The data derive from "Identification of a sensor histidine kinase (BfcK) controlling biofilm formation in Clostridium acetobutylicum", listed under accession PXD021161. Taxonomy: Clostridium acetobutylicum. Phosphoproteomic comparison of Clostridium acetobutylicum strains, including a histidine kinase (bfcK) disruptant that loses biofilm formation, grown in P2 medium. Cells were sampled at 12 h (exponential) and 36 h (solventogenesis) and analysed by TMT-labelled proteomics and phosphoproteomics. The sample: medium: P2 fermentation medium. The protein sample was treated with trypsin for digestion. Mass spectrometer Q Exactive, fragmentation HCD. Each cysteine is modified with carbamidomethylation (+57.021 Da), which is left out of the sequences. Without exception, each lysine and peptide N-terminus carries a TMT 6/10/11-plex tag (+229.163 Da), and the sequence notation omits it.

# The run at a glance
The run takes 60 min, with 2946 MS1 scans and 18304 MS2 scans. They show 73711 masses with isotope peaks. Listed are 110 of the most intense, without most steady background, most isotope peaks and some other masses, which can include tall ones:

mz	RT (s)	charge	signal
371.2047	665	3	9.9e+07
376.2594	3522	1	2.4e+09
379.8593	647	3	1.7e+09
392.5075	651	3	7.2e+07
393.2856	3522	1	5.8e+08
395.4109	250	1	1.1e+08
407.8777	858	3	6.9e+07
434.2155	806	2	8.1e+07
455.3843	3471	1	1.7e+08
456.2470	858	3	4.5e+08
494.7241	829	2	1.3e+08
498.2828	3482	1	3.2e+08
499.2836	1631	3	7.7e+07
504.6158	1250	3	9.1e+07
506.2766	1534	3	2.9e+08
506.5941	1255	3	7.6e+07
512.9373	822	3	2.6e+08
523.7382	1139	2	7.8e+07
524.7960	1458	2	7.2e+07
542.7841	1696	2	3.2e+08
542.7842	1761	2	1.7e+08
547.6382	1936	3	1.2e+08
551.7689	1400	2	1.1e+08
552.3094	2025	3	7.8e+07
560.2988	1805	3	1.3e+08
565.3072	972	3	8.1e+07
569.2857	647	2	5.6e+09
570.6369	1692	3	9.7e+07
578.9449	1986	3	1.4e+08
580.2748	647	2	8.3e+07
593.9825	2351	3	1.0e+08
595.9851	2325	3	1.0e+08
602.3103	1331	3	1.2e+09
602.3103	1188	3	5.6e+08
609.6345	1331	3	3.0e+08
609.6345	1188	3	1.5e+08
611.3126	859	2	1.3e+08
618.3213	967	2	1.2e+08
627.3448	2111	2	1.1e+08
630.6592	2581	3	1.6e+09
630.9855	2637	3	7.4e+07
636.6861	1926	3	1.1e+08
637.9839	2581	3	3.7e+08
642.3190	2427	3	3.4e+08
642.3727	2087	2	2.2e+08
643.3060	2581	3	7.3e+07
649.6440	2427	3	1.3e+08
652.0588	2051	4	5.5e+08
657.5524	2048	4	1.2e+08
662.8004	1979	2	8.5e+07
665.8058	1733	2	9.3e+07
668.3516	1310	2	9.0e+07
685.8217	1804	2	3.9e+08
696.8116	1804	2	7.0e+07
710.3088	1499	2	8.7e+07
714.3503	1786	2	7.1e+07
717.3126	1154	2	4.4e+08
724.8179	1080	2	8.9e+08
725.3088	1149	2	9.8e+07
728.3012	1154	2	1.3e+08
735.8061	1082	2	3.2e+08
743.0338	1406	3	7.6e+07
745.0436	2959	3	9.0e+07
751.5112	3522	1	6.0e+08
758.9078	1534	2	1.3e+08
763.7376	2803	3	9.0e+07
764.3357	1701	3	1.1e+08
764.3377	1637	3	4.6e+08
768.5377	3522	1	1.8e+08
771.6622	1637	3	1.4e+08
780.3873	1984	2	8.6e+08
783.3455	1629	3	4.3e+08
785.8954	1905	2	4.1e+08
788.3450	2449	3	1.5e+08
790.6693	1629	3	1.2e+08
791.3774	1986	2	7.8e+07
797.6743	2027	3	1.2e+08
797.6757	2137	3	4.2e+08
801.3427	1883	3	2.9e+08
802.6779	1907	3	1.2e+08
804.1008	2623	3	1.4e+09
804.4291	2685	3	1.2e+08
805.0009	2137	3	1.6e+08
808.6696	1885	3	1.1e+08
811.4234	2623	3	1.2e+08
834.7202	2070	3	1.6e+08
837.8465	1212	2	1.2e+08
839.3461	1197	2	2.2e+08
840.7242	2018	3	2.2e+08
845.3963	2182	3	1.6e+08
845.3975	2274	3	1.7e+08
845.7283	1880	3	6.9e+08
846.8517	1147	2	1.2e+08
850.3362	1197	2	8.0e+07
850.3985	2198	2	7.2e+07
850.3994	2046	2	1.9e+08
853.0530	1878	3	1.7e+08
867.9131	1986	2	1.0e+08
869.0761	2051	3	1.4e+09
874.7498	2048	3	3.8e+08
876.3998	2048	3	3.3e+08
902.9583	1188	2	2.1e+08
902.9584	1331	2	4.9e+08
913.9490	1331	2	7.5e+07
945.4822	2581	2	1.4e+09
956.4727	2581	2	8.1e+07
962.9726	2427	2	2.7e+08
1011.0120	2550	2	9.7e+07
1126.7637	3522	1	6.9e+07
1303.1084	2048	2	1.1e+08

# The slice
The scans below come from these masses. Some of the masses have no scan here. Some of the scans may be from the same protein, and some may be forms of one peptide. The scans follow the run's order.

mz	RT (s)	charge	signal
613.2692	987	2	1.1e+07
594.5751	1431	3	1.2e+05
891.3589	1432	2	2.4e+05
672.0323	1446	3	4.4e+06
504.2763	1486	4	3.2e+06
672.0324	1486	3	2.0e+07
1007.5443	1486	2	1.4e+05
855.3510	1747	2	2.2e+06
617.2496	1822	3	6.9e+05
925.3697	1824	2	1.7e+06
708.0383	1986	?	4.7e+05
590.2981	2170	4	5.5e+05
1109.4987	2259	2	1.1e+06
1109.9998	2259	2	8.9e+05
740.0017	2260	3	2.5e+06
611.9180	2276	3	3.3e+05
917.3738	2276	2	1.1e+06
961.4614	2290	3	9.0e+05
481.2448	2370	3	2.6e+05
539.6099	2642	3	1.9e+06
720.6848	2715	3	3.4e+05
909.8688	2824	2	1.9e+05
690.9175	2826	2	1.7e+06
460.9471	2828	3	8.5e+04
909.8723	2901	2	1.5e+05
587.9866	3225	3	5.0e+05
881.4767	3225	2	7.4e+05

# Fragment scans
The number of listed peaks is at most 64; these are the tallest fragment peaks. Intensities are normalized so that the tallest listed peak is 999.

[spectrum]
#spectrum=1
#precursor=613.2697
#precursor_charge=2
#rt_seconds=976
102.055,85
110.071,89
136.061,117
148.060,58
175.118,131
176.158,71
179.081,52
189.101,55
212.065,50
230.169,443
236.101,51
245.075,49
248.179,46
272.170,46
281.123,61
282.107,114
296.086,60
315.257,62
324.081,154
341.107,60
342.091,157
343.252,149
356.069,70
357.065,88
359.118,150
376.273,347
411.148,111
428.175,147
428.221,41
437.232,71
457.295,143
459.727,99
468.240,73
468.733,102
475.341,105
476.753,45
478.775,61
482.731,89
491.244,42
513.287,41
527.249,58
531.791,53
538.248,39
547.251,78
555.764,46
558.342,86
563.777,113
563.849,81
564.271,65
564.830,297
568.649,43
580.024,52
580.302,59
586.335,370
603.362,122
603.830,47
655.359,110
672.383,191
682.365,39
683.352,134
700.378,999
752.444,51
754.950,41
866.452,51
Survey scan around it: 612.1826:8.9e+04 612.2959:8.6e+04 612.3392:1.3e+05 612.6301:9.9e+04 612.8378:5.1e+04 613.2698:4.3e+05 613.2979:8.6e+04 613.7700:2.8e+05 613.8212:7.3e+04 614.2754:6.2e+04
Assignments:
m/z 102.055: Imm-E
m/z 148.060: y1
m/z 230.169: cleaved tag
m/z 245.075: y2-NH3
m/z 315.257: a1
m/z 343.252: b1
m/z 428.175: y4-H3PO4
m/z 457.295: b2
m/z 558.342: a3
m/z 586.335: b3
m/z 672.383: a4
m/z 682.365: b4-H2O
m/z 683.352: b4-NH3
m/z 700.378: b4
m/z 866.452: b6-H3PO4
Peptide matches:
1) INENPS[Phospho]NE	confident

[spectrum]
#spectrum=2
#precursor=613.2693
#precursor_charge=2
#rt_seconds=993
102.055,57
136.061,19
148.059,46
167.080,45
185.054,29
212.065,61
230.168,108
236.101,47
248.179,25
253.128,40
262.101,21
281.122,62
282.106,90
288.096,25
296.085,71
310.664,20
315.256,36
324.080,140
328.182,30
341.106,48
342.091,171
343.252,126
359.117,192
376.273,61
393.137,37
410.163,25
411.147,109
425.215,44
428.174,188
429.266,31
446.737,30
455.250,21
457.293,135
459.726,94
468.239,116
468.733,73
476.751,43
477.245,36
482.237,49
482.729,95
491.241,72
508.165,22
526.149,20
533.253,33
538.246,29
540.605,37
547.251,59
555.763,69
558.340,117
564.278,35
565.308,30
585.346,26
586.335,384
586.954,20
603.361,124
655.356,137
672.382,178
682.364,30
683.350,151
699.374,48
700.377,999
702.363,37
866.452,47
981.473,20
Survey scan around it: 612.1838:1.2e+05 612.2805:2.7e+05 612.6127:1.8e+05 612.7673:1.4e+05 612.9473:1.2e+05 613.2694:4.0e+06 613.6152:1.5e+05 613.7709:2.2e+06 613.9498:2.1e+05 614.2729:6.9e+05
Same precursor as scan 1 and at about the same time. Shared peaks include that scan's b1, b2, b3, b4 and y1.
Assignments:
m/z 102.055: Imm-E
m/z 148.059: y1
m/z 230.168: cleaved tag
m/z 262.101: y2
m/z 315.256: a1
m/z 343.252: b1
m/z 428.174: y4-H3PO4
m/z 457.293: b2
m/z 526.149: y4
m/z 558.340: a3
m/z 564.278: precursor-H3PO4²⁺
m/z 586.335: b3
m/z 672.382: a4
m/z 682.364: b4-H2O
m/z 683.350: b4-NH3
m/z 700.377: b4
m/z 866.452: b6-H3PO4
Peptide matches:
1) INENPS[Phospho]NE	confident

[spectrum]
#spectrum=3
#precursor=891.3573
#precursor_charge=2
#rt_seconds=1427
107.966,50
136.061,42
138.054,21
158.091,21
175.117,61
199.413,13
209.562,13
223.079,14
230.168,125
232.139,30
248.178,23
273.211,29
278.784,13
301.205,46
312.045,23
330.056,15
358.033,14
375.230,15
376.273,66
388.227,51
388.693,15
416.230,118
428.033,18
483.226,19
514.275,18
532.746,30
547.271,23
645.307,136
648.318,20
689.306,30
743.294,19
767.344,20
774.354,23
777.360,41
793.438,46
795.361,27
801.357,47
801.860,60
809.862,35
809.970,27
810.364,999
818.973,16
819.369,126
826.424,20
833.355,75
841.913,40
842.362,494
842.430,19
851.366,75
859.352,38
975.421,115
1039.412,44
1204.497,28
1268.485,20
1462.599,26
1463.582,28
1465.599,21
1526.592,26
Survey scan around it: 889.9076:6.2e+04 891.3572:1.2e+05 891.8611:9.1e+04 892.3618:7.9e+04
Assignments:
m/z 158.091: y1-NH3
m/z 175.117: y1
m/z 230.168: cleaved tag
m/z 232.139: y2
m/z 273.211: a1
m/z 301.205: b1
m/z 388.227: y4
m/z 416.230: b2
m/z 514.275: y6-H3PO4
m/z 547.271: b3
m/z 645.307: y7-H3PO4
m/z 648.318: b4
m/z 777.360: b5
m/z 842.362: precursor-H3PO4²⁺
m/z 859.352: precursor-CH4SO²⁺
m/z 975.421: b7-CH4SO
m/z 1039.412: b7
m/z 1268.485: y12-H3PO4
Peptide matches:
1) ADMTEM[Oxidation]DMGS[Phospho]GVGR	confident

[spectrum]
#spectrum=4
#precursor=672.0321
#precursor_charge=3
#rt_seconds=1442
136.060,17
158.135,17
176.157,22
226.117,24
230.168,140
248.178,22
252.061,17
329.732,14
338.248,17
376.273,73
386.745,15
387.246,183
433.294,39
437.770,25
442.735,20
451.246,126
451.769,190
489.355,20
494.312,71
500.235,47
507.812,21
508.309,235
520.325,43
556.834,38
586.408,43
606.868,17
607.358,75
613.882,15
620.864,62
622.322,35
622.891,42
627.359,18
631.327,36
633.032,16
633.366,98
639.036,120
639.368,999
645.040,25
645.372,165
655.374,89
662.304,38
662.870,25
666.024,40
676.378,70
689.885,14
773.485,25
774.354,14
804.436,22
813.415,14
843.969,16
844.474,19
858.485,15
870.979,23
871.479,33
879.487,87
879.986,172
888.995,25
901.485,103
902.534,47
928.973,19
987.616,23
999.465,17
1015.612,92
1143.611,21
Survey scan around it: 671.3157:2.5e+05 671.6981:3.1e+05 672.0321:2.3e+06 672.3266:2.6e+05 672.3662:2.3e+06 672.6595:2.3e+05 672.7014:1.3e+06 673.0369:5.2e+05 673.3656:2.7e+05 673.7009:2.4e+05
Assignments:
m/z 226.117: int PQ
m/z 230.168: cleaved tag
m/z 329.732: b2²⁺
m/z 376.273: y1
m/z 387.246: b3²⁺
m/z 433.294: y2
m/z 451.246: y7-H3PO4²⁺
m/z 451.769: b4²⁺
m/z 500.235: y7²⁺
m/z 508.309: b5²⁺
m/z 520.325: y3
m/z 556.834: b6²⁺
m/z 607.358: y4
m/z 620.864: b7²⁺
m/z 639.368: precursor-H3PO4³⁺
m/z 655.374: b8-H3PO4²⁺
m/z 666.024: precursor-H2O³⁺
m/z 676.378: y5-H3PO4
m/z 773.485: b3
m/z 774.354: y5
m/z 804.436: y6-H3PO4
m/z 901.485: y7-H3PO4
m/z 902.534: b4
m/z 987.616: a5
m/z 999.465: y7
m/z 1015.612: b5
m/z 1143.611: y9-H3PO4
Peptide matches:
1) AKDELPQS[Phospho]SSGK	confident

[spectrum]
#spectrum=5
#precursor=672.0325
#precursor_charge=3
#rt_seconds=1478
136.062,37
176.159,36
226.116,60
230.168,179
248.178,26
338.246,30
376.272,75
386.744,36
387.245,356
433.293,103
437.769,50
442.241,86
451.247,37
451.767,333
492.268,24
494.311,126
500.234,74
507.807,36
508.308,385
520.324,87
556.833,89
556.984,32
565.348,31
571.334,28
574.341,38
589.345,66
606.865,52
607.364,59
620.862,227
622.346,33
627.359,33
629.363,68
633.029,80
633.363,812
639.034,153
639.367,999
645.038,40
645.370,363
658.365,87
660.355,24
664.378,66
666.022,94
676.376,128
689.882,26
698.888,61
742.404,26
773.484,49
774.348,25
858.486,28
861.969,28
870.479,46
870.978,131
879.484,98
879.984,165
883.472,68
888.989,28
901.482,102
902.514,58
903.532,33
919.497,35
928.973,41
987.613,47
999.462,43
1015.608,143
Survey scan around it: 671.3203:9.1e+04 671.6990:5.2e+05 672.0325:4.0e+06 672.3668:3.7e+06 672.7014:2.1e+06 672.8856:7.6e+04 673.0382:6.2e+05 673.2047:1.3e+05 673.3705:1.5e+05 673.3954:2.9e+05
The same precursor as scan 4. A modification may sit on another residue here, which would move the fragments between the two sites. Shared peaks include scan 4's b6²⁺, b7²⁺, y1, y2, y3, y5, y7 and y7²⁺.
Assignments:
m/z 226.116: int PQ
m/z 230.168: cleaved tag
m/z 376.272: y1
m/z 387.245: b3²⁺
m/z 433.293: y2
m/z 451.247: y7-H3PO4²⁺
m/z 451.767: b4²⁺
m/z 500.234: y7²⁺
m/z 508.308: b5²⁺
m/z 520.324: y3
m/z 556.833: b6²⁺
m/z 589.345: y4-H3PO4
m/z 620.862: b7²⁺
m/z 639.367: precursor-H3PO4³⁺
m/z 664.378: b8²⁺
m/z 666.022: precursor-H2O³⁺
m/z 676.376: y5-H3PO4
m/z 698.888: b9-H3PO4²⁺
m/z 742.404: b10-H3PO4²⁺
m/z 773.484: b3
m/z 774.348: y5
m/z 901.482: y7-H3PO4
m/z 987.613: a5
m/z 999.462: y7
m/z 1015.608: b5
Peptide matches:
1) AKDELPQSS[Phospho]SGK	fairly confident
2) AKDELPQS[Phospho]SSGK	doubtful
Localization is not certain.

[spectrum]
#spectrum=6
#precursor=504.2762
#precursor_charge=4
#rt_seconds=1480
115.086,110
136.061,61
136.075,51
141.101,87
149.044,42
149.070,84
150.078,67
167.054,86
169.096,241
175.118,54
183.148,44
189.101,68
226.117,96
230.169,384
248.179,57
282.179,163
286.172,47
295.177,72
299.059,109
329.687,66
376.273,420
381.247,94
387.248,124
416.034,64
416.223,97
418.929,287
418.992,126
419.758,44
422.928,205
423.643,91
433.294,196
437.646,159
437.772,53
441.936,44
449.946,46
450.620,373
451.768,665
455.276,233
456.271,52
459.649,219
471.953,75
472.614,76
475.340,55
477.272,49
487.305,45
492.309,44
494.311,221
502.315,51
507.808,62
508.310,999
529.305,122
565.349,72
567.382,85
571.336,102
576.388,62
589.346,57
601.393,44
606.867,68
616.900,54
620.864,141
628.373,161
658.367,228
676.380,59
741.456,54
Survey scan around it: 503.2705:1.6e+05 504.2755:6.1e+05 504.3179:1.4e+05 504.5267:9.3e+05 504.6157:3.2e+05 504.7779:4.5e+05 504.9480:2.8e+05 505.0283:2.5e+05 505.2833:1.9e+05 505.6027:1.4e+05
Same neutral mass as scan 5, at another charge and at about the same time. A modification may sit on another residue here, which would move the fragments between the two sites. Recurring here: that scan's b3²⁺, b4²⁺, b5²⁺, b7²⁺, y1 and y2.
Assignments:
m/z 230.169: cleaved tag
m/z 295.177: y4-H3PO4²⁺
m/z 376.273: y1
m/z 387.248: b3²⁺
m/z 433.294: y2
m/z 451.768: b4²⁺
m/z 502.315: y3-H3PO4
m/z 508.310: b5²⁺
m/z 589.346: y4-H3PO4
m/z 620.864: b7²⁺
m/z 676.380: y5-H3PO4
Peptide matches:
1) AKDELPQSSS[Phospho]GK	leaning
2) AKDELPQSS[Phospho]SGK	doubtful
Localization is not certain.

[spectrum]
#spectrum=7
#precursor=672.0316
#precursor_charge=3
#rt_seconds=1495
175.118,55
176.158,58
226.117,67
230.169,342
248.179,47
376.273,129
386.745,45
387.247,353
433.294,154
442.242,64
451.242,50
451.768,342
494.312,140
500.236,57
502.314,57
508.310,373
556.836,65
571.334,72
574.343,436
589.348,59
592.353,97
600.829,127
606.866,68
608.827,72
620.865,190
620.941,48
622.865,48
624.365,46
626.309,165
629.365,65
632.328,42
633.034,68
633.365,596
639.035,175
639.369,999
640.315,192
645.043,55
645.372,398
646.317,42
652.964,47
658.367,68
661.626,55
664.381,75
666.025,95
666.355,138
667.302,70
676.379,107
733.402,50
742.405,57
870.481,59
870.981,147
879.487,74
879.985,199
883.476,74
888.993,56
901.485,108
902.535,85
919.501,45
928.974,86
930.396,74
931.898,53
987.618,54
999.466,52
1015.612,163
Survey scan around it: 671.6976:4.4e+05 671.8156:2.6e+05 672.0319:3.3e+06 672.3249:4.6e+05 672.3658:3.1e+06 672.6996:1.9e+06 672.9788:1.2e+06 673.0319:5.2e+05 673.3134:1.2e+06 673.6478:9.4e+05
The same precursor as scan 4. A modification may sit on another residue here, which would move the fragments between the two sites. Recurring here: scan 4's b5, b5²⁺, b6²⁺, b7²⁺, y1, y2, y7 and y7²⁺.
Assignments:
m/z 226.117: int PQ
m/z 230.169: cleaved tag
m/z 376.273: y1
m/z 387.247: b3²⁺
m/z 433.294: y2
m/z 451.768: b4²⁺
m/z 500.236: y7²⁺
m/z 502.314: y3-H3PO4
m/z 508.310: b5²⁺
m/z 556.836: b6²⁺
m/z 589.348: y4-H3PO4
m/z 620.865: b7²⁺
m/z 639.369: precursor-H3PO4³⁺
m/z 664.381: b8²⁺
m/z 666.025: precursor-H2O³⁺
m/z 666.355: precursor-NH3³⁺
m/z 676.379: y5-H3PO4
m/z 742.405: b10-H3PO4²⁺
m/z 901.485: y7-H3PO4
m/z 902.535: b4
m/z 987.618: a5
m/z 999.466: y7
m/z 1015.612: b5
Peptide matches:
1) AKDELPQSSS[Phospho]GK	fairly confident
2) AKDELPQSS[Phospho]SGK	doubtful
Localization is not certain.

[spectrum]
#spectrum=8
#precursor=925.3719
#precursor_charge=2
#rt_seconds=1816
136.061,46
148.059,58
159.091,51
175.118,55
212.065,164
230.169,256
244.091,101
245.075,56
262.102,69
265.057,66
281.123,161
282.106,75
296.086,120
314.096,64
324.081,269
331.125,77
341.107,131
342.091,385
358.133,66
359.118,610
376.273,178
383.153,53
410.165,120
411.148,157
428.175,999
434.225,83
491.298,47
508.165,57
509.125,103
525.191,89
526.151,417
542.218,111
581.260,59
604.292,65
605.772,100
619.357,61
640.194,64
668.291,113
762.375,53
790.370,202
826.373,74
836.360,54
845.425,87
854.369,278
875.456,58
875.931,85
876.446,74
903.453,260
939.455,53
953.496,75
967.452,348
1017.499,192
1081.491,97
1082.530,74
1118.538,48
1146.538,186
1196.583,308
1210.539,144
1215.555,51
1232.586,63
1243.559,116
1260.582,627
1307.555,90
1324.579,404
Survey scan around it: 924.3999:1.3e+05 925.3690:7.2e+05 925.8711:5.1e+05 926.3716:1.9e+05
Against scan 1, this peptide measures about 624.20 Da heavier. The peaks in common include that scan's y1. Shifted by that mass: scan 1's b1 to 967.452 (b6 here), b2 to 1081.491 (b7 here), b3 to 1210.539 (b8 here), b4 to 1324.579 (b9 here).
Assignments:
m/z 148.059: y1
m/z 159.091: Imm-W
m/z 230.169: cleaved tag
m/z 244.091: y2-H2O
m/z 245.075: y2-NH3
m/z 262.102: y2
m/z 331.125: y3-H3PO4
m/z 358.133: int NEN
m/z 428.175: y4-H3PO4
m/z 434.225: b2
m/z 509.125: y4-NH3
m/z 526.151: y4
m/z 542.218: y5-H3PO4
m/z 581.260: b3
m/z 604.292: b4-CH4SO
m/z 640.194: y5
m/z 668.291: b4
m/z 790.370: b5-CH4SO
m/z 826.373: a5
m/z 836.360: b5-H2O
m/z 854.369: b5
m/z 903.453: b6-CH4SO
m/z 939.455: a6
m/z 967.452: b6
m/z 1017.499: b7-CH4SO
m/z 1081.491: b7
m/z 1146.538: b8-CH4SO
m/z 1210.539: b8
m/z 1260.582: b9-CH4SO
m/z 1307.555: b9-NH3
m/z 1324.579: b9
Peptide matches:
1) GM[Oxidation]M[Oxidation]SWINENPS[Phospho]NE	confident

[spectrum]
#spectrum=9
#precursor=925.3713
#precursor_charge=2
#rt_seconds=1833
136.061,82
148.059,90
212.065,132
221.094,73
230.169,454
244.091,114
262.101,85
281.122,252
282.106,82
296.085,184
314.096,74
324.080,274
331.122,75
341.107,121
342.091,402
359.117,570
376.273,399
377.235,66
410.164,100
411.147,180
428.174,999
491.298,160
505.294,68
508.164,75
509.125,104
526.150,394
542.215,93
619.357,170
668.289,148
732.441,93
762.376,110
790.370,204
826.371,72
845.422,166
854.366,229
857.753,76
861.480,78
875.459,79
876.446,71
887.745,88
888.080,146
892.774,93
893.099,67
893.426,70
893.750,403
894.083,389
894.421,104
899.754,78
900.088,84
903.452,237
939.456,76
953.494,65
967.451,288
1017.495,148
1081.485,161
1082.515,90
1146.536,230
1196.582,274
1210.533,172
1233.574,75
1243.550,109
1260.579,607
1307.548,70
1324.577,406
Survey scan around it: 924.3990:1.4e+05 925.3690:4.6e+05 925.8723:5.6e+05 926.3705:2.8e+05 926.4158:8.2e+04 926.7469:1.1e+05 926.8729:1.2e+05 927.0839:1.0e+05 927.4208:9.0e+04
Same precursor as scan 8 and at about the same time. Recurring here: that scan's b5, b6, b7, b8, b9, y1, y2 and y4.
Assignments:
m/z 148.059: y1
m/z 230.169: cleaved tag
m/z 244.091: y2-H2O
m/z 262.101: y2
m/z 331.122: y3-H3PO4
m/z 428.174: y4-H3PO4
m/z 509.125: y4-NH3
m/z 526.150: y4
m/z 542.215: y5-H3PO4
m/z 668.289: b4
m/z 790.370: b5-CH4SO
m/z 826.371: a5
m/z 854.366: b5
m/z 903.452: b6-CH4SO
m/z 939.456: a6
m/z 967.451: b6
m/z 1017.495: b7-CH4SO
m/z 1081.485: b7
m/z 1146.536: b8-CH4SO
m/z 1210.533: b8
m/z 1260.579: b9-CH4SO
m/z 1307.548: b9-NH3
m/z 1324.577: b9
Peptide matches:
1) GM[Oxidation]M[Oxidation]SWINENPS[Phospho]NE	confident

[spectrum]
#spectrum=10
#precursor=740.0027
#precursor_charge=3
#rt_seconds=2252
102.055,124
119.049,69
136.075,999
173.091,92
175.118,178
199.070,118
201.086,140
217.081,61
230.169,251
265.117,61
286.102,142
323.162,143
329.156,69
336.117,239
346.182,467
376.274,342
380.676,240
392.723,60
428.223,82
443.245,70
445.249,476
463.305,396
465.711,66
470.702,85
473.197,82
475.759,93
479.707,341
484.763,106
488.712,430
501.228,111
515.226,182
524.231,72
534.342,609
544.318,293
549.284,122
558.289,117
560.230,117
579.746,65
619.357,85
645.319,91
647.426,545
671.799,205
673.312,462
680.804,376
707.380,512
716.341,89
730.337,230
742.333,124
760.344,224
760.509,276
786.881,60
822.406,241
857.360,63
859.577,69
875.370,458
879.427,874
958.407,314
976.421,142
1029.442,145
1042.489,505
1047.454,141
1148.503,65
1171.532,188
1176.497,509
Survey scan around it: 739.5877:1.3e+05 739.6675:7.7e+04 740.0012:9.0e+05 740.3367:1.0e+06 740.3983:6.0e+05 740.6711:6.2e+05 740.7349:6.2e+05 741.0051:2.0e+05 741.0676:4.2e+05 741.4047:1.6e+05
Assignments:
m/z 102.055: Imm-E
m/z 136.075: Imm-Y
m/z 173.091: int TA
m/z 175.118: y1
m/z 199.070: int DT-H2O
m/z 201.086: int AE
m/z 217.081: int DT
m/z 230.169: cleaved tag
m/z 329.156: y3-NH3
m/z 336.117: int YGD
m/z 346.182: y3
m/z 428.223: y4-NH3
m/z 445.249: y4
m/z 473.197: b1
m/z 544.318: y5
m/z 560.230: b2
m/z 645.319: a3
m/z 673.312: b3
m/z 707.380: y6
m/z 742.333: b4-H2O
m/z 760.344: b4
m/z 822.406: y7
m/z 857.360: b5-H2O
m/z 875.370: b5
m/z 879.427: y8
m/z 958.407: b6-H2O
m/z 976.421: b6
m/z 1029.442: b7-H2O
m/z 1042.489: y9
m/z 1047.454: b7
m/z 1148.503: a8
m/z 1171.532: y10
m/z 1176.497: b8
Peptide matches:
1) Y[Phospho]SISDTAEYGDYVVGNR	confident

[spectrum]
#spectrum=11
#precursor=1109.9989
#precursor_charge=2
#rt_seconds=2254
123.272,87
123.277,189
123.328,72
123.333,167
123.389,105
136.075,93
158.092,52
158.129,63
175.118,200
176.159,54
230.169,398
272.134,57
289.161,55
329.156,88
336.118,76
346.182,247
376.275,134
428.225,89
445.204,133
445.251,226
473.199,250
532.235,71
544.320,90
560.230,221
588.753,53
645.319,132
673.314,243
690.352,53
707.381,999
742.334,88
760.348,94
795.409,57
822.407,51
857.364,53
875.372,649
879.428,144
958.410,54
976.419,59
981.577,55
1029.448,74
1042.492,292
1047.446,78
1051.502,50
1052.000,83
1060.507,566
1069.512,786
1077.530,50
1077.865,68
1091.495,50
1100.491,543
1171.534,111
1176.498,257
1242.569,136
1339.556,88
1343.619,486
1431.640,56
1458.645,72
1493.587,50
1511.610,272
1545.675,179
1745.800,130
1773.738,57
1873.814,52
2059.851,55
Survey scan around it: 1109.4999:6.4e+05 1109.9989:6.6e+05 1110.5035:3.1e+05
Assignments:
m/z 136.075: Imm-Y
m/z 158.092: y1-NH3
m/z 175.118: y1
m/z 230.169: cleaved tag
m/z 272.134: y2-NH3
m/z 289.161: y2
m/z 329.156: y3-NH3
m/z 336.118: int YGD
m/z 346.182: y3
m/z 428.225: y4-NH3
m/z 445.204: a1
m/z 445.251: y4
m/z 473.199: b1
m/z 532.235: a2
m/z 544.320: y5
m/z 560.230: b2
m/z 645.319: a3
m/z 673.314: b3
m/z 690.352: y6-NH3
m/z 707.381: y6
m/z 742.334: b4-H2O
m/z 760.348: b4
m/z 822.407: y7
m/z 857.364: b5-H2O
m/z 875.372: b5
m/z 879.428: y8
m/z 958.410: b6-H2O
m/z 976.419: b6
m/z 1029.448: b7-H2O
m/z 1042.492: y9
m/z 1047.446: b7
m/z 1060.507: precursor-H3PO4²⁺
m/z 1100.491: precursor-H2O²⁺
m/z 1171.534: y10
m/z 1176.498: b8
m/z 1242.569: y11
m/z 1339.556: b9
m/z 1343.619: y12
m/z 1458.645: y13
m/z 1493.587: b11-H2O
m/z 1511.610: b11
m/z 1545.675: y14
m/z 1745.800: y16
m/z 1773.738: b13
Peptide matches:
1) Y[Phospho]SISDTAEYGDYVVGNR via the M+1 peak	confident

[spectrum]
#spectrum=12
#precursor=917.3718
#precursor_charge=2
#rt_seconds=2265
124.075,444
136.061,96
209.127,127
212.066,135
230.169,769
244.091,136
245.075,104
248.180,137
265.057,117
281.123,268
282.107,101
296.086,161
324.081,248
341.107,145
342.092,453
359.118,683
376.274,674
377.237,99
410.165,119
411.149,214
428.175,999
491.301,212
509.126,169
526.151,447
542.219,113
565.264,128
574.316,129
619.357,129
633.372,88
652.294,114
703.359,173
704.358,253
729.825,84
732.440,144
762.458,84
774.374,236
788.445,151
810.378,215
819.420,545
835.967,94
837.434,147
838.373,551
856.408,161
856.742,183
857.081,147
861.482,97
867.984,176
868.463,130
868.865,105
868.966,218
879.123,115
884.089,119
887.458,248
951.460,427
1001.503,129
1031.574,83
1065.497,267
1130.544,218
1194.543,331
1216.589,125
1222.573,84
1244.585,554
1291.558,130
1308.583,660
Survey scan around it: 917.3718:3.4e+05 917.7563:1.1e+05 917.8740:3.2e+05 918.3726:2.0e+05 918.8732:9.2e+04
Relative to scan 9, the neutral mass is about 16.00 Da lighter. Recurring here: scan 9's y4. Moved by the same mass: that scan's b4 to 652.294, b5 to 838.373, b6 to 951.460, b7 to 1065.497, b8 to 1194.543.
Assignments:
m/z 230.169: cleaved tag
m/z 244.091: y2-H2O
m/z 245.075: y2-NH3
m/z 428.175: y4-H3PO4
m/z 509.126: y4-NH3
m/z 526.151: y4
m/z 542.219: y5-H3PO4
m/z 565.264: b3
m/z 652.294: b4
m/z 774.374: b5-CH4SO
m/z 810.378: a5
m/z 838.373: b5
m/z 887.458: b6-CH4SO
m/z 951.460: b6
m/z 1001.503: b7-CH4SO
m/z 1065.497: b7
m/z 1130.544: b8-CH4SO
m/z 1194.543: b8
m/z 1244.585: b9-CH4SO
m/z 1291.558: b9-NH3
m/z 1308.583: b9
Peptide matches:
1) GM[Oxidation]MSWINENPS[Phospho]NE	tentative
2) GMM[Oxidation]SWINENPS[Phospho]NE	tentative
Localization is not certain.

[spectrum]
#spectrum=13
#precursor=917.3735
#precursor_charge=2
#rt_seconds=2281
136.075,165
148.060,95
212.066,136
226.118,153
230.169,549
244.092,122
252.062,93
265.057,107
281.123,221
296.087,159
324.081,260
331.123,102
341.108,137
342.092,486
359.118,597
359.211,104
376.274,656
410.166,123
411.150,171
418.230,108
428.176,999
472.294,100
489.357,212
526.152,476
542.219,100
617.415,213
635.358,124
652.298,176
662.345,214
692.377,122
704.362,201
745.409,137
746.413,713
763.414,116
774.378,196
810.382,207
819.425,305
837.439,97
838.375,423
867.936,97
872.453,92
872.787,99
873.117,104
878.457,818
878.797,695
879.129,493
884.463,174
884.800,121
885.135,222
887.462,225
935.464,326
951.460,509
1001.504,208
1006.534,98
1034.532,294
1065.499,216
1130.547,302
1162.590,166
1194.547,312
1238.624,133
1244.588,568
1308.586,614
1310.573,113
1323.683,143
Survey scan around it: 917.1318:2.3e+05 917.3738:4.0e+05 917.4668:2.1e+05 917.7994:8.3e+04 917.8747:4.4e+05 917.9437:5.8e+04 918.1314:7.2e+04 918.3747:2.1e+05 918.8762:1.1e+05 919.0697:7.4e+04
Compared with scan 9, this peptide measures about 16.00 Da lighter. The peaks in common include scan 9's y1 and y4. Moved by the same mass: scan 9's b4 to 652.298, b5 to 838.375, b6 to 951.460, b7 to 1065.499, b8 to 1194.547.
Assignments:
m/z 148.060: y1
m/z 230.169: cleaved tag
m/z 244.092: y2-H2O
m/z 331.123: y3-H3PO4
m/z 418.230: b2
m/z 428.176: y4-H3PO4
m/z 526.152: y4
m/z 542.219: y5-H3PO4
m/z 652.298: b4
m/z 774.378: b5-CH4SO
m/z 810.382: a5
m/z 838.375: b5
m/z 887.462: b6-CH4SO
m/z 951.460: b6
m/z 1001.504: b7-CH4SO
m/z 1065.499: b7
m/z 1130.547: b8-CH4SO
m/z 1194.547: b8
m/z 1244.588: b9-CH4SO
m/z 1308.586: b9
Peptide matches:
1) GMM[Oxidation]SWINENPS[Phospho]NE	fairly confident
2) GM[Oxidation]MSWINENPS[Phospho]NE	doubtful
Localization is not certain.

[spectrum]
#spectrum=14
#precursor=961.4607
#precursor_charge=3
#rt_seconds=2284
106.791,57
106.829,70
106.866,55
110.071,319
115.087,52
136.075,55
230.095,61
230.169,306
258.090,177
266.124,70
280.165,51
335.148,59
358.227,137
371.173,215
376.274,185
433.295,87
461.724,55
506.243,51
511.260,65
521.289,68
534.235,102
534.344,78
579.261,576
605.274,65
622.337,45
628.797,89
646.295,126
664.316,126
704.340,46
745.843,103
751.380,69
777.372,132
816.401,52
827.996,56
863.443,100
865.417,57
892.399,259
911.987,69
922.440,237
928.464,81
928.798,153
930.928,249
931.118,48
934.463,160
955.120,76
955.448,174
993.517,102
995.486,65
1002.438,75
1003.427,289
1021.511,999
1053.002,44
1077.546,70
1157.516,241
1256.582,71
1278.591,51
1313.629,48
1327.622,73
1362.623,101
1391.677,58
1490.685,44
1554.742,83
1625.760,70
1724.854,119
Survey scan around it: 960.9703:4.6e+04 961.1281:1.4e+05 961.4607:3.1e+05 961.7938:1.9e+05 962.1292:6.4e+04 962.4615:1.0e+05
Assignments:
m/z 110.071: Imm-H
m/z 136.075: Imm-Y
m/z 230.095: int PC-CO
m/z 230.169: cleaved tag
m/z 258.090: int PC
m/z 266.124: int HQ
m/z 358.227: b1
m/z 371.173: int PCL
m/z 376.274: y1
m/z 433.295: y2
m/z 521.289: b2
m/z 534.235: int PCLY
m/z 534.344: y3
m/z 579.261: y7²⁺
m/z 605.274: int PCLYA
m/z 622.337: b3
m/z 628.797: y8²⁺
m/z 664.316: y9²⁺
m/z 704.340: int PCLYAV
m/z 745.843: y10²⁺
m/z 751.380: b4
m/z 777.372: y4
m/z 865.417: b6
m/z 892.399: y5
m/z 922.440: b7
m/z 928.464: precursor-H3PO4³⁺
m/z 928.798: precursor-H3PO4³⁺ 13C
m/z 930.928: y13²⁺
m/z 955.120: precursor-H2O³⁺
m/z 955.448: precursor-NH3³⁺
m/z 993.517: a8
m/z 995.486: b16²⁺
m/z 1002.438: y6-H2O
m/z 1003.427: y6-NH3
m/z 1021.511: b8
m/z 1053.002: b17²⁺
m/z 1157.516: y7
m/z 1256.582: y8
m/z 1278.591: b10
m/z 1327.622: y9
m/z 1391.677: b11
m/z 1490.685: y10
m/z 1554.742: b12
m/z 1724.854: b14
Peptide matches:
1) QYTEGGGVPCLYAVHQDY[Phospho]TGK via the M+1 peak	confident

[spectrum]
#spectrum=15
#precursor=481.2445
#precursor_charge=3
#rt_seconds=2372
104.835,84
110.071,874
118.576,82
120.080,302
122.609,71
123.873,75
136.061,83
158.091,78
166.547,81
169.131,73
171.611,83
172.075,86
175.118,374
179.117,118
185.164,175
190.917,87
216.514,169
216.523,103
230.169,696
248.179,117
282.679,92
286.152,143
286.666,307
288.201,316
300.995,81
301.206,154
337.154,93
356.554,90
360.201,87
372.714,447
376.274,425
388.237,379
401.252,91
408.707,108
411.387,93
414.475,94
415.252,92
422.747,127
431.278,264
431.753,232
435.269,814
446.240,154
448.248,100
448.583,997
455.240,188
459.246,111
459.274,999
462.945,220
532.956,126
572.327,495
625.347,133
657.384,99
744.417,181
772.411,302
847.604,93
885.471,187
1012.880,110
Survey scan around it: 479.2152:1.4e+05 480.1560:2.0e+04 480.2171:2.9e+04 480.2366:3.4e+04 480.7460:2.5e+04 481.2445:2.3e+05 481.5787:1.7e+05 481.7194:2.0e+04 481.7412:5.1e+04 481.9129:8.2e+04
Assignments:
m/z 110.071: Imm-H
m/z 120.080: Imm-F
m/z 158.091: y1-NH3
m/z 175.118: y1
m/z 230.169: cleaved tag
m/z 286.666: y4²⁺
m/z 288.201: y2
m/z 301.206: b1
m/z 360.201: y5²⁺
m/z 388.237: b2
m/z 431.278: a3
m/z 435.269: y3
m/z 448.583: precursor-H3PO4³⁺
m/z 455.240: b7-H3PO4²⁺
m/z 459.274: b3
m/z 572.327: y4
m/z 625.347: b5-H3PO4
m/z 772.411: b6-H3PO4
m/z 885.471: y7-H3PO4
Peptide matches:
1) ASAPS[Phospho]FHFIR	confident

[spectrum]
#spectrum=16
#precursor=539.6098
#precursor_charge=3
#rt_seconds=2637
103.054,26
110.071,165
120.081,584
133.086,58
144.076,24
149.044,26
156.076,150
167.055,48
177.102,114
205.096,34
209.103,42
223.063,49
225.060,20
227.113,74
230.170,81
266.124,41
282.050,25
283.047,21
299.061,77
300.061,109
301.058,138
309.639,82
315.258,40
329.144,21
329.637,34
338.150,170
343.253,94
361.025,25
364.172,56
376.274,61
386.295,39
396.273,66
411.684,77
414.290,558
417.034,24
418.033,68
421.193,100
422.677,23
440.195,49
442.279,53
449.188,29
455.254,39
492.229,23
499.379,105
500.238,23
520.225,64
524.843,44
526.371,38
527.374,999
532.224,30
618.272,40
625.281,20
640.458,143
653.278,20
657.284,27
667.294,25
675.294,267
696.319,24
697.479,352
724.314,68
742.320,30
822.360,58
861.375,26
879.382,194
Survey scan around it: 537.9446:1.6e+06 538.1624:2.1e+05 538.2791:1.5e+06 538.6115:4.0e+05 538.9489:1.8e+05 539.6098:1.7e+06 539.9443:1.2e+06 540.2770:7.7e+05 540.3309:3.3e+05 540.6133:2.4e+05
Assignments:
m/z 110.071: Imm-H
m/z 120.081: Imm-F
m/z 156.076: y1
m/z 177.102: int GF-CO
m/z 205.096: int GF
m/z 209.103: y2-H2O
m/z 227.113: y2
m/z 230.170: cleaved tag
m/z 266.124: int GHA
m/z 309.639: y6-H3PO4²⁺
m/z 315.258: a1
m/z 338.150: y7-H3PO4²⁺
m/z 343.253: b1
m/z 364.172: y3
m/z 386.295: a2
m/z 411.684: y8-H3PO4²⁺
m/z 414.290: b2
m/z 421.193: y4
m/z 440.195: y9-H3PO4²⁺
m/z 499.379: a3
m/z 527.374: b3
m/z 532.224: y5-NH3
m/z 618.272: y6-H3PO4
m/z 640.458: b4
m/z 675.294: y7-H3PO4
m/z 697.479: b5
m/z 822.360: y8-H3PO4
m/z 879.382: y9-H3PO4
Peptide matches:
1) IAIIGFGS[Phospho]QGHAH	confident

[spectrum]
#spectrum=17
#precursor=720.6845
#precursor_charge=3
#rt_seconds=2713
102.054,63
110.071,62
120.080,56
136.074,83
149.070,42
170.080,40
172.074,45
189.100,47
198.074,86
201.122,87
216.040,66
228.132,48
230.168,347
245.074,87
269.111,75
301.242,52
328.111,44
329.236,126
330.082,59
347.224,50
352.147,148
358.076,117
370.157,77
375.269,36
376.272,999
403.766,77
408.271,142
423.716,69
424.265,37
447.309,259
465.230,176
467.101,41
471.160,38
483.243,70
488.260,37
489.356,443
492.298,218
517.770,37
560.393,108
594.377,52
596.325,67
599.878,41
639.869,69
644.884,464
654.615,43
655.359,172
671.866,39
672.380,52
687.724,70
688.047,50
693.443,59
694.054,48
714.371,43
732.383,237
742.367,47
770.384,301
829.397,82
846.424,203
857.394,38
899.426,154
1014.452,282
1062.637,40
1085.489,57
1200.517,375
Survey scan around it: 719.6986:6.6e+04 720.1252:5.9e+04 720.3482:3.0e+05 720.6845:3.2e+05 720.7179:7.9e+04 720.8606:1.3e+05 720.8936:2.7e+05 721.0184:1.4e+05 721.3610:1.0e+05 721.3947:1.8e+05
Assignments:
m/z 102.054: Imm-E
m/z 136.074: Imm-Y
m/z 216.040: Imm-Y(ph)
m/z 228.132: int LN
m/z 230.168: cleaved tag
m/z 245.074: int DE
m/z 301.242: a1
m/z 329.236: b1
m/z 330.082: int NY[Phospho]-CO
m/z 358.076: int NY[Phospho]
m/z 376.272: y1
m/z 423.716: y4²⁺
m/z 471.160: int LNY[Phospho]
m/z 489.356: y2
m/z 492.298: b2
m/z 655.359: b3
m/z 714.371: y3-H2O
m/z 732.383: y3
m/z 770.384: b4
m/z 829.397: y4-NH3
m/z 846.424: y4
m/z 899.426: b5
m/z 1014.452: b6
m/z 1085.489: b7
m/z 1200.517: b8
Peptide matches:
1) VYYDEDADLNY[Phospho]LK via the M+1 peak	confident

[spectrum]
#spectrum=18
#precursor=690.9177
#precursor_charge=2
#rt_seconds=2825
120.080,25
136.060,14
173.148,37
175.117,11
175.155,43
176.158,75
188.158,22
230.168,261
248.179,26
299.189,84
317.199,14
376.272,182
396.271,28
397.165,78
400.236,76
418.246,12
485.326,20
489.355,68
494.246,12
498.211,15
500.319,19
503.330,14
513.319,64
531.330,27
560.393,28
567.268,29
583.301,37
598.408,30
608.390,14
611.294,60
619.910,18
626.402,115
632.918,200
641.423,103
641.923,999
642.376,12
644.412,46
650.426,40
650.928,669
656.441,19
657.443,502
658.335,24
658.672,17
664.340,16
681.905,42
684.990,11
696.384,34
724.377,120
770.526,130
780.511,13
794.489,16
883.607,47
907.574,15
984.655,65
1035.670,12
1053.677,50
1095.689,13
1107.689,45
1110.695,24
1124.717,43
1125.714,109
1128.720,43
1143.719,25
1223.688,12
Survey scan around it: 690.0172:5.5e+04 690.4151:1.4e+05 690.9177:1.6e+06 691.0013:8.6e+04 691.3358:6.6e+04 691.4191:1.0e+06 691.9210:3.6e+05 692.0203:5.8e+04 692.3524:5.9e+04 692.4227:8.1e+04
Assignments:
m/z 230.168: cleaved tag
m/z 376.272: y1
m/z 397.165: b1
m/z 400.236: b2-H3PO4
m/z 489.355: y2
m/z 498.211: b2
m/z 513.319: b3-H3PO4
m/z 560.393: y3
m/z 583.301: a3
m/z 611.294: b3
m/z 626.402: b4-H3PO4
m/z 641.923: precursor-H3PO4²⁺
m/z 657.443: y4
m/z 681.905: precursor-H2O²⁺
m/z 696.384: a4
m/z 724.377: b4
m/z 770.526: y5
m/z 794.489: b6-H3PO4
m/z 883.607: y6
m/z 907.574: b7-H3PO4
m/z 984.655: y7
Peptide matches:
1) S[Phospho]TILPALK	confident

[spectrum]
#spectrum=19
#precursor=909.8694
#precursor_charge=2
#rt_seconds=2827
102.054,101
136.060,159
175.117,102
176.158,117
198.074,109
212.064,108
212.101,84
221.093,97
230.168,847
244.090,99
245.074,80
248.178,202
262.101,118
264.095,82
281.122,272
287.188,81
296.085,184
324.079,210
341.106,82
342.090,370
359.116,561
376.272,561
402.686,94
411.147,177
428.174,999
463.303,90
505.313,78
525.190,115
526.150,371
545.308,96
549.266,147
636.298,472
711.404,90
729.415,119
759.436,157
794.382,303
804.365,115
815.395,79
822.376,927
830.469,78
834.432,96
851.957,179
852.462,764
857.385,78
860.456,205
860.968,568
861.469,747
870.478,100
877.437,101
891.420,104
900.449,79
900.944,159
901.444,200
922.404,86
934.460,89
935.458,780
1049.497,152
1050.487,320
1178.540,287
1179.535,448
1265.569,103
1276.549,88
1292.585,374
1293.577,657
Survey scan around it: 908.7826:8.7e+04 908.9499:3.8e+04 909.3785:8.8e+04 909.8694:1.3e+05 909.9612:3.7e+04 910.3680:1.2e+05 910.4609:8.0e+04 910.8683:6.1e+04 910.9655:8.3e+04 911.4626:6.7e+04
Compared with scan 9, the neutral mass is about 31.00 Da lighter. The peaks in common include scan 9's y2 and y4. Shifted by that mass: that scan's b9 to 1293.577.
Assignments:
m/z 102.054: Imm-E
m/z 230.168: cleaved tag
m/z 244.090: y2-H2O
m/z 245.074: y2-NH3
m/z 262.101: y2
m/z 287.188: b1
m/z 341.106: int NEN[Deamidated]-H2O
m/z 359.116: int NEN[Deamidated]
m/z 428.174: y4-H3PO4
m/z 526.150: y4
m/z 549.266: b3
m/z 636.298: b4
m/z 794.382: a5
m/z 804.365: b5-H2O
m/z 822.376: b5
m/z 935.458: b6
m/z 1049.497: b7
m/z 1178.540: b8
m/z 1265.569: a9
m/z 1276.549: b9-NH3
m/z 1293.577: b9
Peptide matches:
1) GMMSWINEN[Deamidated]PS[Phospho]NE	leaning
2) GMMSWIN[Deamidated]ENPS[Phospho]NE	doubtful

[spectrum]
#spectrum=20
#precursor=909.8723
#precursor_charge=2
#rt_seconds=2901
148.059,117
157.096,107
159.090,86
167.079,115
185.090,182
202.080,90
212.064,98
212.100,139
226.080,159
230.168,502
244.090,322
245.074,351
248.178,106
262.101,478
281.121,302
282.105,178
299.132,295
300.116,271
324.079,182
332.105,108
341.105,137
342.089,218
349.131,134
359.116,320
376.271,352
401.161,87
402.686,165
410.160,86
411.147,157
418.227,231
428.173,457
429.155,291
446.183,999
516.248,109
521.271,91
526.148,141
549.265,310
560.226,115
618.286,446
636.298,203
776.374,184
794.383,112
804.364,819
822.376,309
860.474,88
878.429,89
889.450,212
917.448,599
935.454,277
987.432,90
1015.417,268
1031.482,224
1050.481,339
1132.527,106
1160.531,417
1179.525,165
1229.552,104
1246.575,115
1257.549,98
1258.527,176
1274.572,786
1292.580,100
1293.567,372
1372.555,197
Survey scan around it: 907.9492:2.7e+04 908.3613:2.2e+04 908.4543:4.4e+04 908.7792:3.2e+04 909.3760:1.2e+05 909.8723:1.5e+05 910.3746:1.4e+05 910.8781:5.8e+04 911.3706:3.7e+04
Assignments:
m/z 148.059: y1
m/z 157.096: int PS-CO
m/z 159.090: Imm-W
m/z 167.079: int PS-H2O
m/z 185.090: int PS
m/z 202.080: int SN
m/z 212.100: int NP
m/z 230.168: cleaved tag
m/z 244.090: y2-H2O
m/z 245.074: y2-NH3
m/z 262.101: y2
m/z 281.121: int NPS-H2O
m/z 299.132: int NPS
m/z 332.105: y3-NH3
m/z 349.131: y3
m/z 418.227: b2
m/z 428.173: y4-H2O
m/z 429.155: y4-NH3
m/z 446.183: y4
m/z 521.271: a3
m/z 549.265: b3
m/z 560.226: y5
m/z 618.286: b4-H3PO4
m/z 804.364: b5-H3PO4
m/z 917.448: b6-H3PO4
m/z 987.432: a6
m/z 1015.417: b6
m/z 1031.482: b7-H3PO4
m/z 1160.531: b8-H3PO4
m/z 1274.572: b9-H3PO4
m/z 1372.555: b9
Peptide matches:
1) GMMS[Phospho]WINENPSNE via the M+1 peak	confident

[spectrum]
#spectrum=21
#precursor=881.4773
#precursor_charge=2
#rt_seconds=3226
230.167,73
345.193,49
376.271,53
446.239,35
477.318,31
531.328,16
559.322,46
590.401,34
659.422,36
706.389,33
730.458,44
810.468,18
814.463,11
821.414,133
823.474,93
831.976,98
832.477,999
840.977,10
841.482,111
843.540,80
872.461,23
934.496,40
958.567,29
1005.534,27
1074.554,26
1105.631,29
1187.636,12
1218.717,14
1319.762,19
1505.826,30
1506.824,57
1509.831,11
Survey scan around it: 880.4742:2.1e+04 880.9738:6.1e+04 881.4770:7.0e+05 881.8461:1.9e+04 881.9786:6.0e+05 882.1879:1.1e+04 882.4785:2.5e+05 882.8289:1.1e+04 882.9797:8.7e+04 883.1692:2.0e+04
Assignments:
m/z 230.167: cleaved tag
m/z 345.193: b1
m/z 376.271: y1
m/z 446.239: b2
m/z 477.318: y2
m/z 531.328: a3
m/z 559.322: b3
m/z 590.401: y3
m/z 659.422: y4-H3PO4
m/z 706.389: b4
m/z 730.458: y5-H3PO4
m/z 821.414: b5
m/z 832.477: precursor-H3PO4²⁺
m/z 843.540: y6-H3PO4
m/z 872.461: precursor-H2O²⁺
m/z 934.496: b6
m/z 958.567: y7-H3PO4
m/z 1005.534: b7
m/z 1074.554: b8-H3PO4
m/z 1105.631: y8-H3PO4
m/z 1187.636: b9-H3PO4
m/z 1218.717: y9-H3PO4
m/z 1319.762: y10-H3PO4
Peptide matches:
1) DTLFDLAS[Phospho]LTK	confident

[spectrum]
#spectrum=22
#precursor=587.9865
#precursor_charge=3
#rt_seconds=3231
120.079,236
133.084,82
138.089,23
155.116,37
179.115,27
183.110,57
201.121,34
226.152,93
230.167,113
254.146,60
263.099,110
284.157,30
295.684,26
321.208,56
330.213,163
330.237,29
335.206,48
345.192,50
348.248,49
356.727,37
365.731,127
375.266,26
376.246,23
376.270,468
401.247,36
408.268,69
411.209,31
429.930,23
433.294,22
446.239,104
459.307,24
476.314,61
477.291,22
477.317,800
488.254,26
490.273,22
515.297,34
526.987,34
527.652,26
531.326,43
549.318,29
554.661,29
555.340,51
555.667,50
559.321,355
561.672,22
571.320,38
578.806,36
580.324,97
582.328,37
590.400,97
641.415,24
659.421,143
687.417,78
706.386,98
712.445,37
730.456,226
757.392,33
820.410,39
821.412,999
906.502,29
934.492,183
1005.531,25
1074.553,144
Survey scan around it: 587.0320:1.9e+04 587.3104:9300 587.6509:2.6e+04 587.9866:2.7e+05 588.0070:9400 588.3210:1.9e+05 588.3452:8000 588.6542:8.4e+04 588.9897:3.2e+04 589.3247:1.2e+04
Same neutral mass as scan 21, at another charge and at about the same time. Shared peaks include that scan's b3, b4, b5, b6, b7, y1, y2 and y3.
Assignments:
m/z 120.079: Imm-F
m/z 230.167: cleaved tag
m/z 263.099: int FD
m/z 330.213: y4-H3PO4²⁺
m/z 345.192: b1
m/z 365.731: y5-H3PO4²⁺
m/z 376.270: y1
m/z 446.239: b2
m/z 459.307: y2-H2O
m/z 477.317: y2
m/z 531.326: a3
m/z 559.321: b3
m/z 590.400: y3
m/z 659.421: y4-H3PO4
m/z 706.386: b4
m/z 730.456: y5-H3PO4
m/z 757.392: y4
m/z 821.412: b5
m/z 906.502: a6
m/z 934.492: b6
m/z 1005.531: b7
m/z 1074.553: b8-H3PO4
Peptide matches:
1) DTLFDLAS[Phospho]LTK	confident

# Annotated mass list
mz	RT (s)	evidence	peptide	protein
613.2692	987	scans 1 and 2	INENPS[Phospho]NE	ilvC
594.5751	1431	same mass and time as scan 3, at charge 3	ADMTEM[Oxidation]DMGS[Phospho]GVGR	Stage IV sporulation protein A (Q97ID5)
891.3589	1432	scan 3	ADMTEM[Oxidation]DMGS[Phospho]GVGR	Stage IV sporulation protein A (Q97ID5)
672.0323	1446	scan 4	AKDELPQS[Phospho]SSGK	Stage IV sporulation protein A (Q97ID5)
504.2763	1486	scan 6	AKDELPQSSS[Phospho]GK (site uncertain)	Stage IV sporulation protein A (Q97ID5)
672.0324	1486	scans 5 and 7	AKDELPQSS[Phospho]SGK (site uncertain)	Stage IV sporulation protein A (Q97ID5)
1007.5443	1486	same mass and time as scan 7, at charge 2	AKDELPQSSS[Phospho]GK (site uncertain)	Stage IV sporulation protein A (Q97ID5)
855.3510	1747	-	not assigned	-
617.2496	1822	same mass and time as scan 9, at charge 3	GM[Oxidation]M[Oxidation]SWINENPS[Phospho]NE	ilvC
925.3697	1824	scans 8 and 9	GM[Oxidation]M[Oxidation]SWINENPS[Phospho]NE	ilvC
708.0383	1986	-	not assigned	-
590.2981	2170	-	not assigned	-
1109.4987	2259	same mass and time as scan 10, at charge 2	Y[Phospho]SISDTAEYGDYVVGNR	ilvC
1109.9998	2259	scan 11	Y[Phospho]SISDTAEYGDYVVGNR via the M+1 peak	ilvC
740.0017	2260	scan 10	Y[Phospho]SISDTAEYGDYVVGNR	ilvC
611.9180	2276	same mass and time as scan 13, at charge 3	GMM[Oxidation]SWINENPS[Phospho]NE (site uncertain)	ilvC
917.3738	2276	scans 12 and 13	GMM[Oxidation]SWINENPS[Phospho]NE (site uncertain)	ilvC
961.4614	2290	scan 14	QYTEGGGVPCLYAVHQDY[Phospho]TGK via the M+1 peak	ilvC
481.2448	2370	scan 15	ASAPS[Phospho]FHFIR	Stage IV sporulation protein A (Q97ID5)
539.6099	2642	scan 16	IAIIGFGS[Phospho]QGHAH	ilvC
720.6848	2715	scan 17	VYYDEDADLNY[Phospho]LK via the M+1 peak	ilvC
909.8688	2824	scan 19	GMMSWINEN[Deamidated]PS[Phospho]NE (uncertain)	ilvC
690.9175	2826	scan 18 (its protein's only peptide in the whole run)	S[Phospho]TILPALK	leuA (rests on one peptide)
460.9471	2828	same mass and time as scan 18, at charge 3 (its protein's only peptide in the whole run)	S[Phospho]TILPALK	leuA (rests on one peptide)
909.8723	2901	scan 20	GMMS[Phospho]WINENPSNE via the M+1 peak	ilvC
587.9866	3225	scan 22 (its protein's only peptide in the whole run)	DTLFDLAS[Phospho]LTK	Similar to beta-lactamase (Q97ML5) (rests on one peptide)
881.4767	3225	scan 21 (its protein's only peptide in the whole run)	DTLFDLAS[Phospho]LTK	Similar to beta-lactamase (Q97ML5) (rests on one peptide)

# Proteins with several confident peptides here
- Scans 1, 2, 8, 9, 10, 11, 12, 13, 14, 16, 17, 19 and 20: 6 peptides of Ketol-acid reductoisomerase (NADP(+)) (ilvC, Q97MV0). These scans cover residues 6-18, 22-34, 142-162, 251-267 and 325-337 of its 337 residues.
- Scans 3, 4, 5, 6, 7 and 15: 3 peptides of Stage IV sporulation protein A (CA_C1713, Q97ID5). These scans cover residues 55-66, 295-308 and 395-404 of its 492 residues.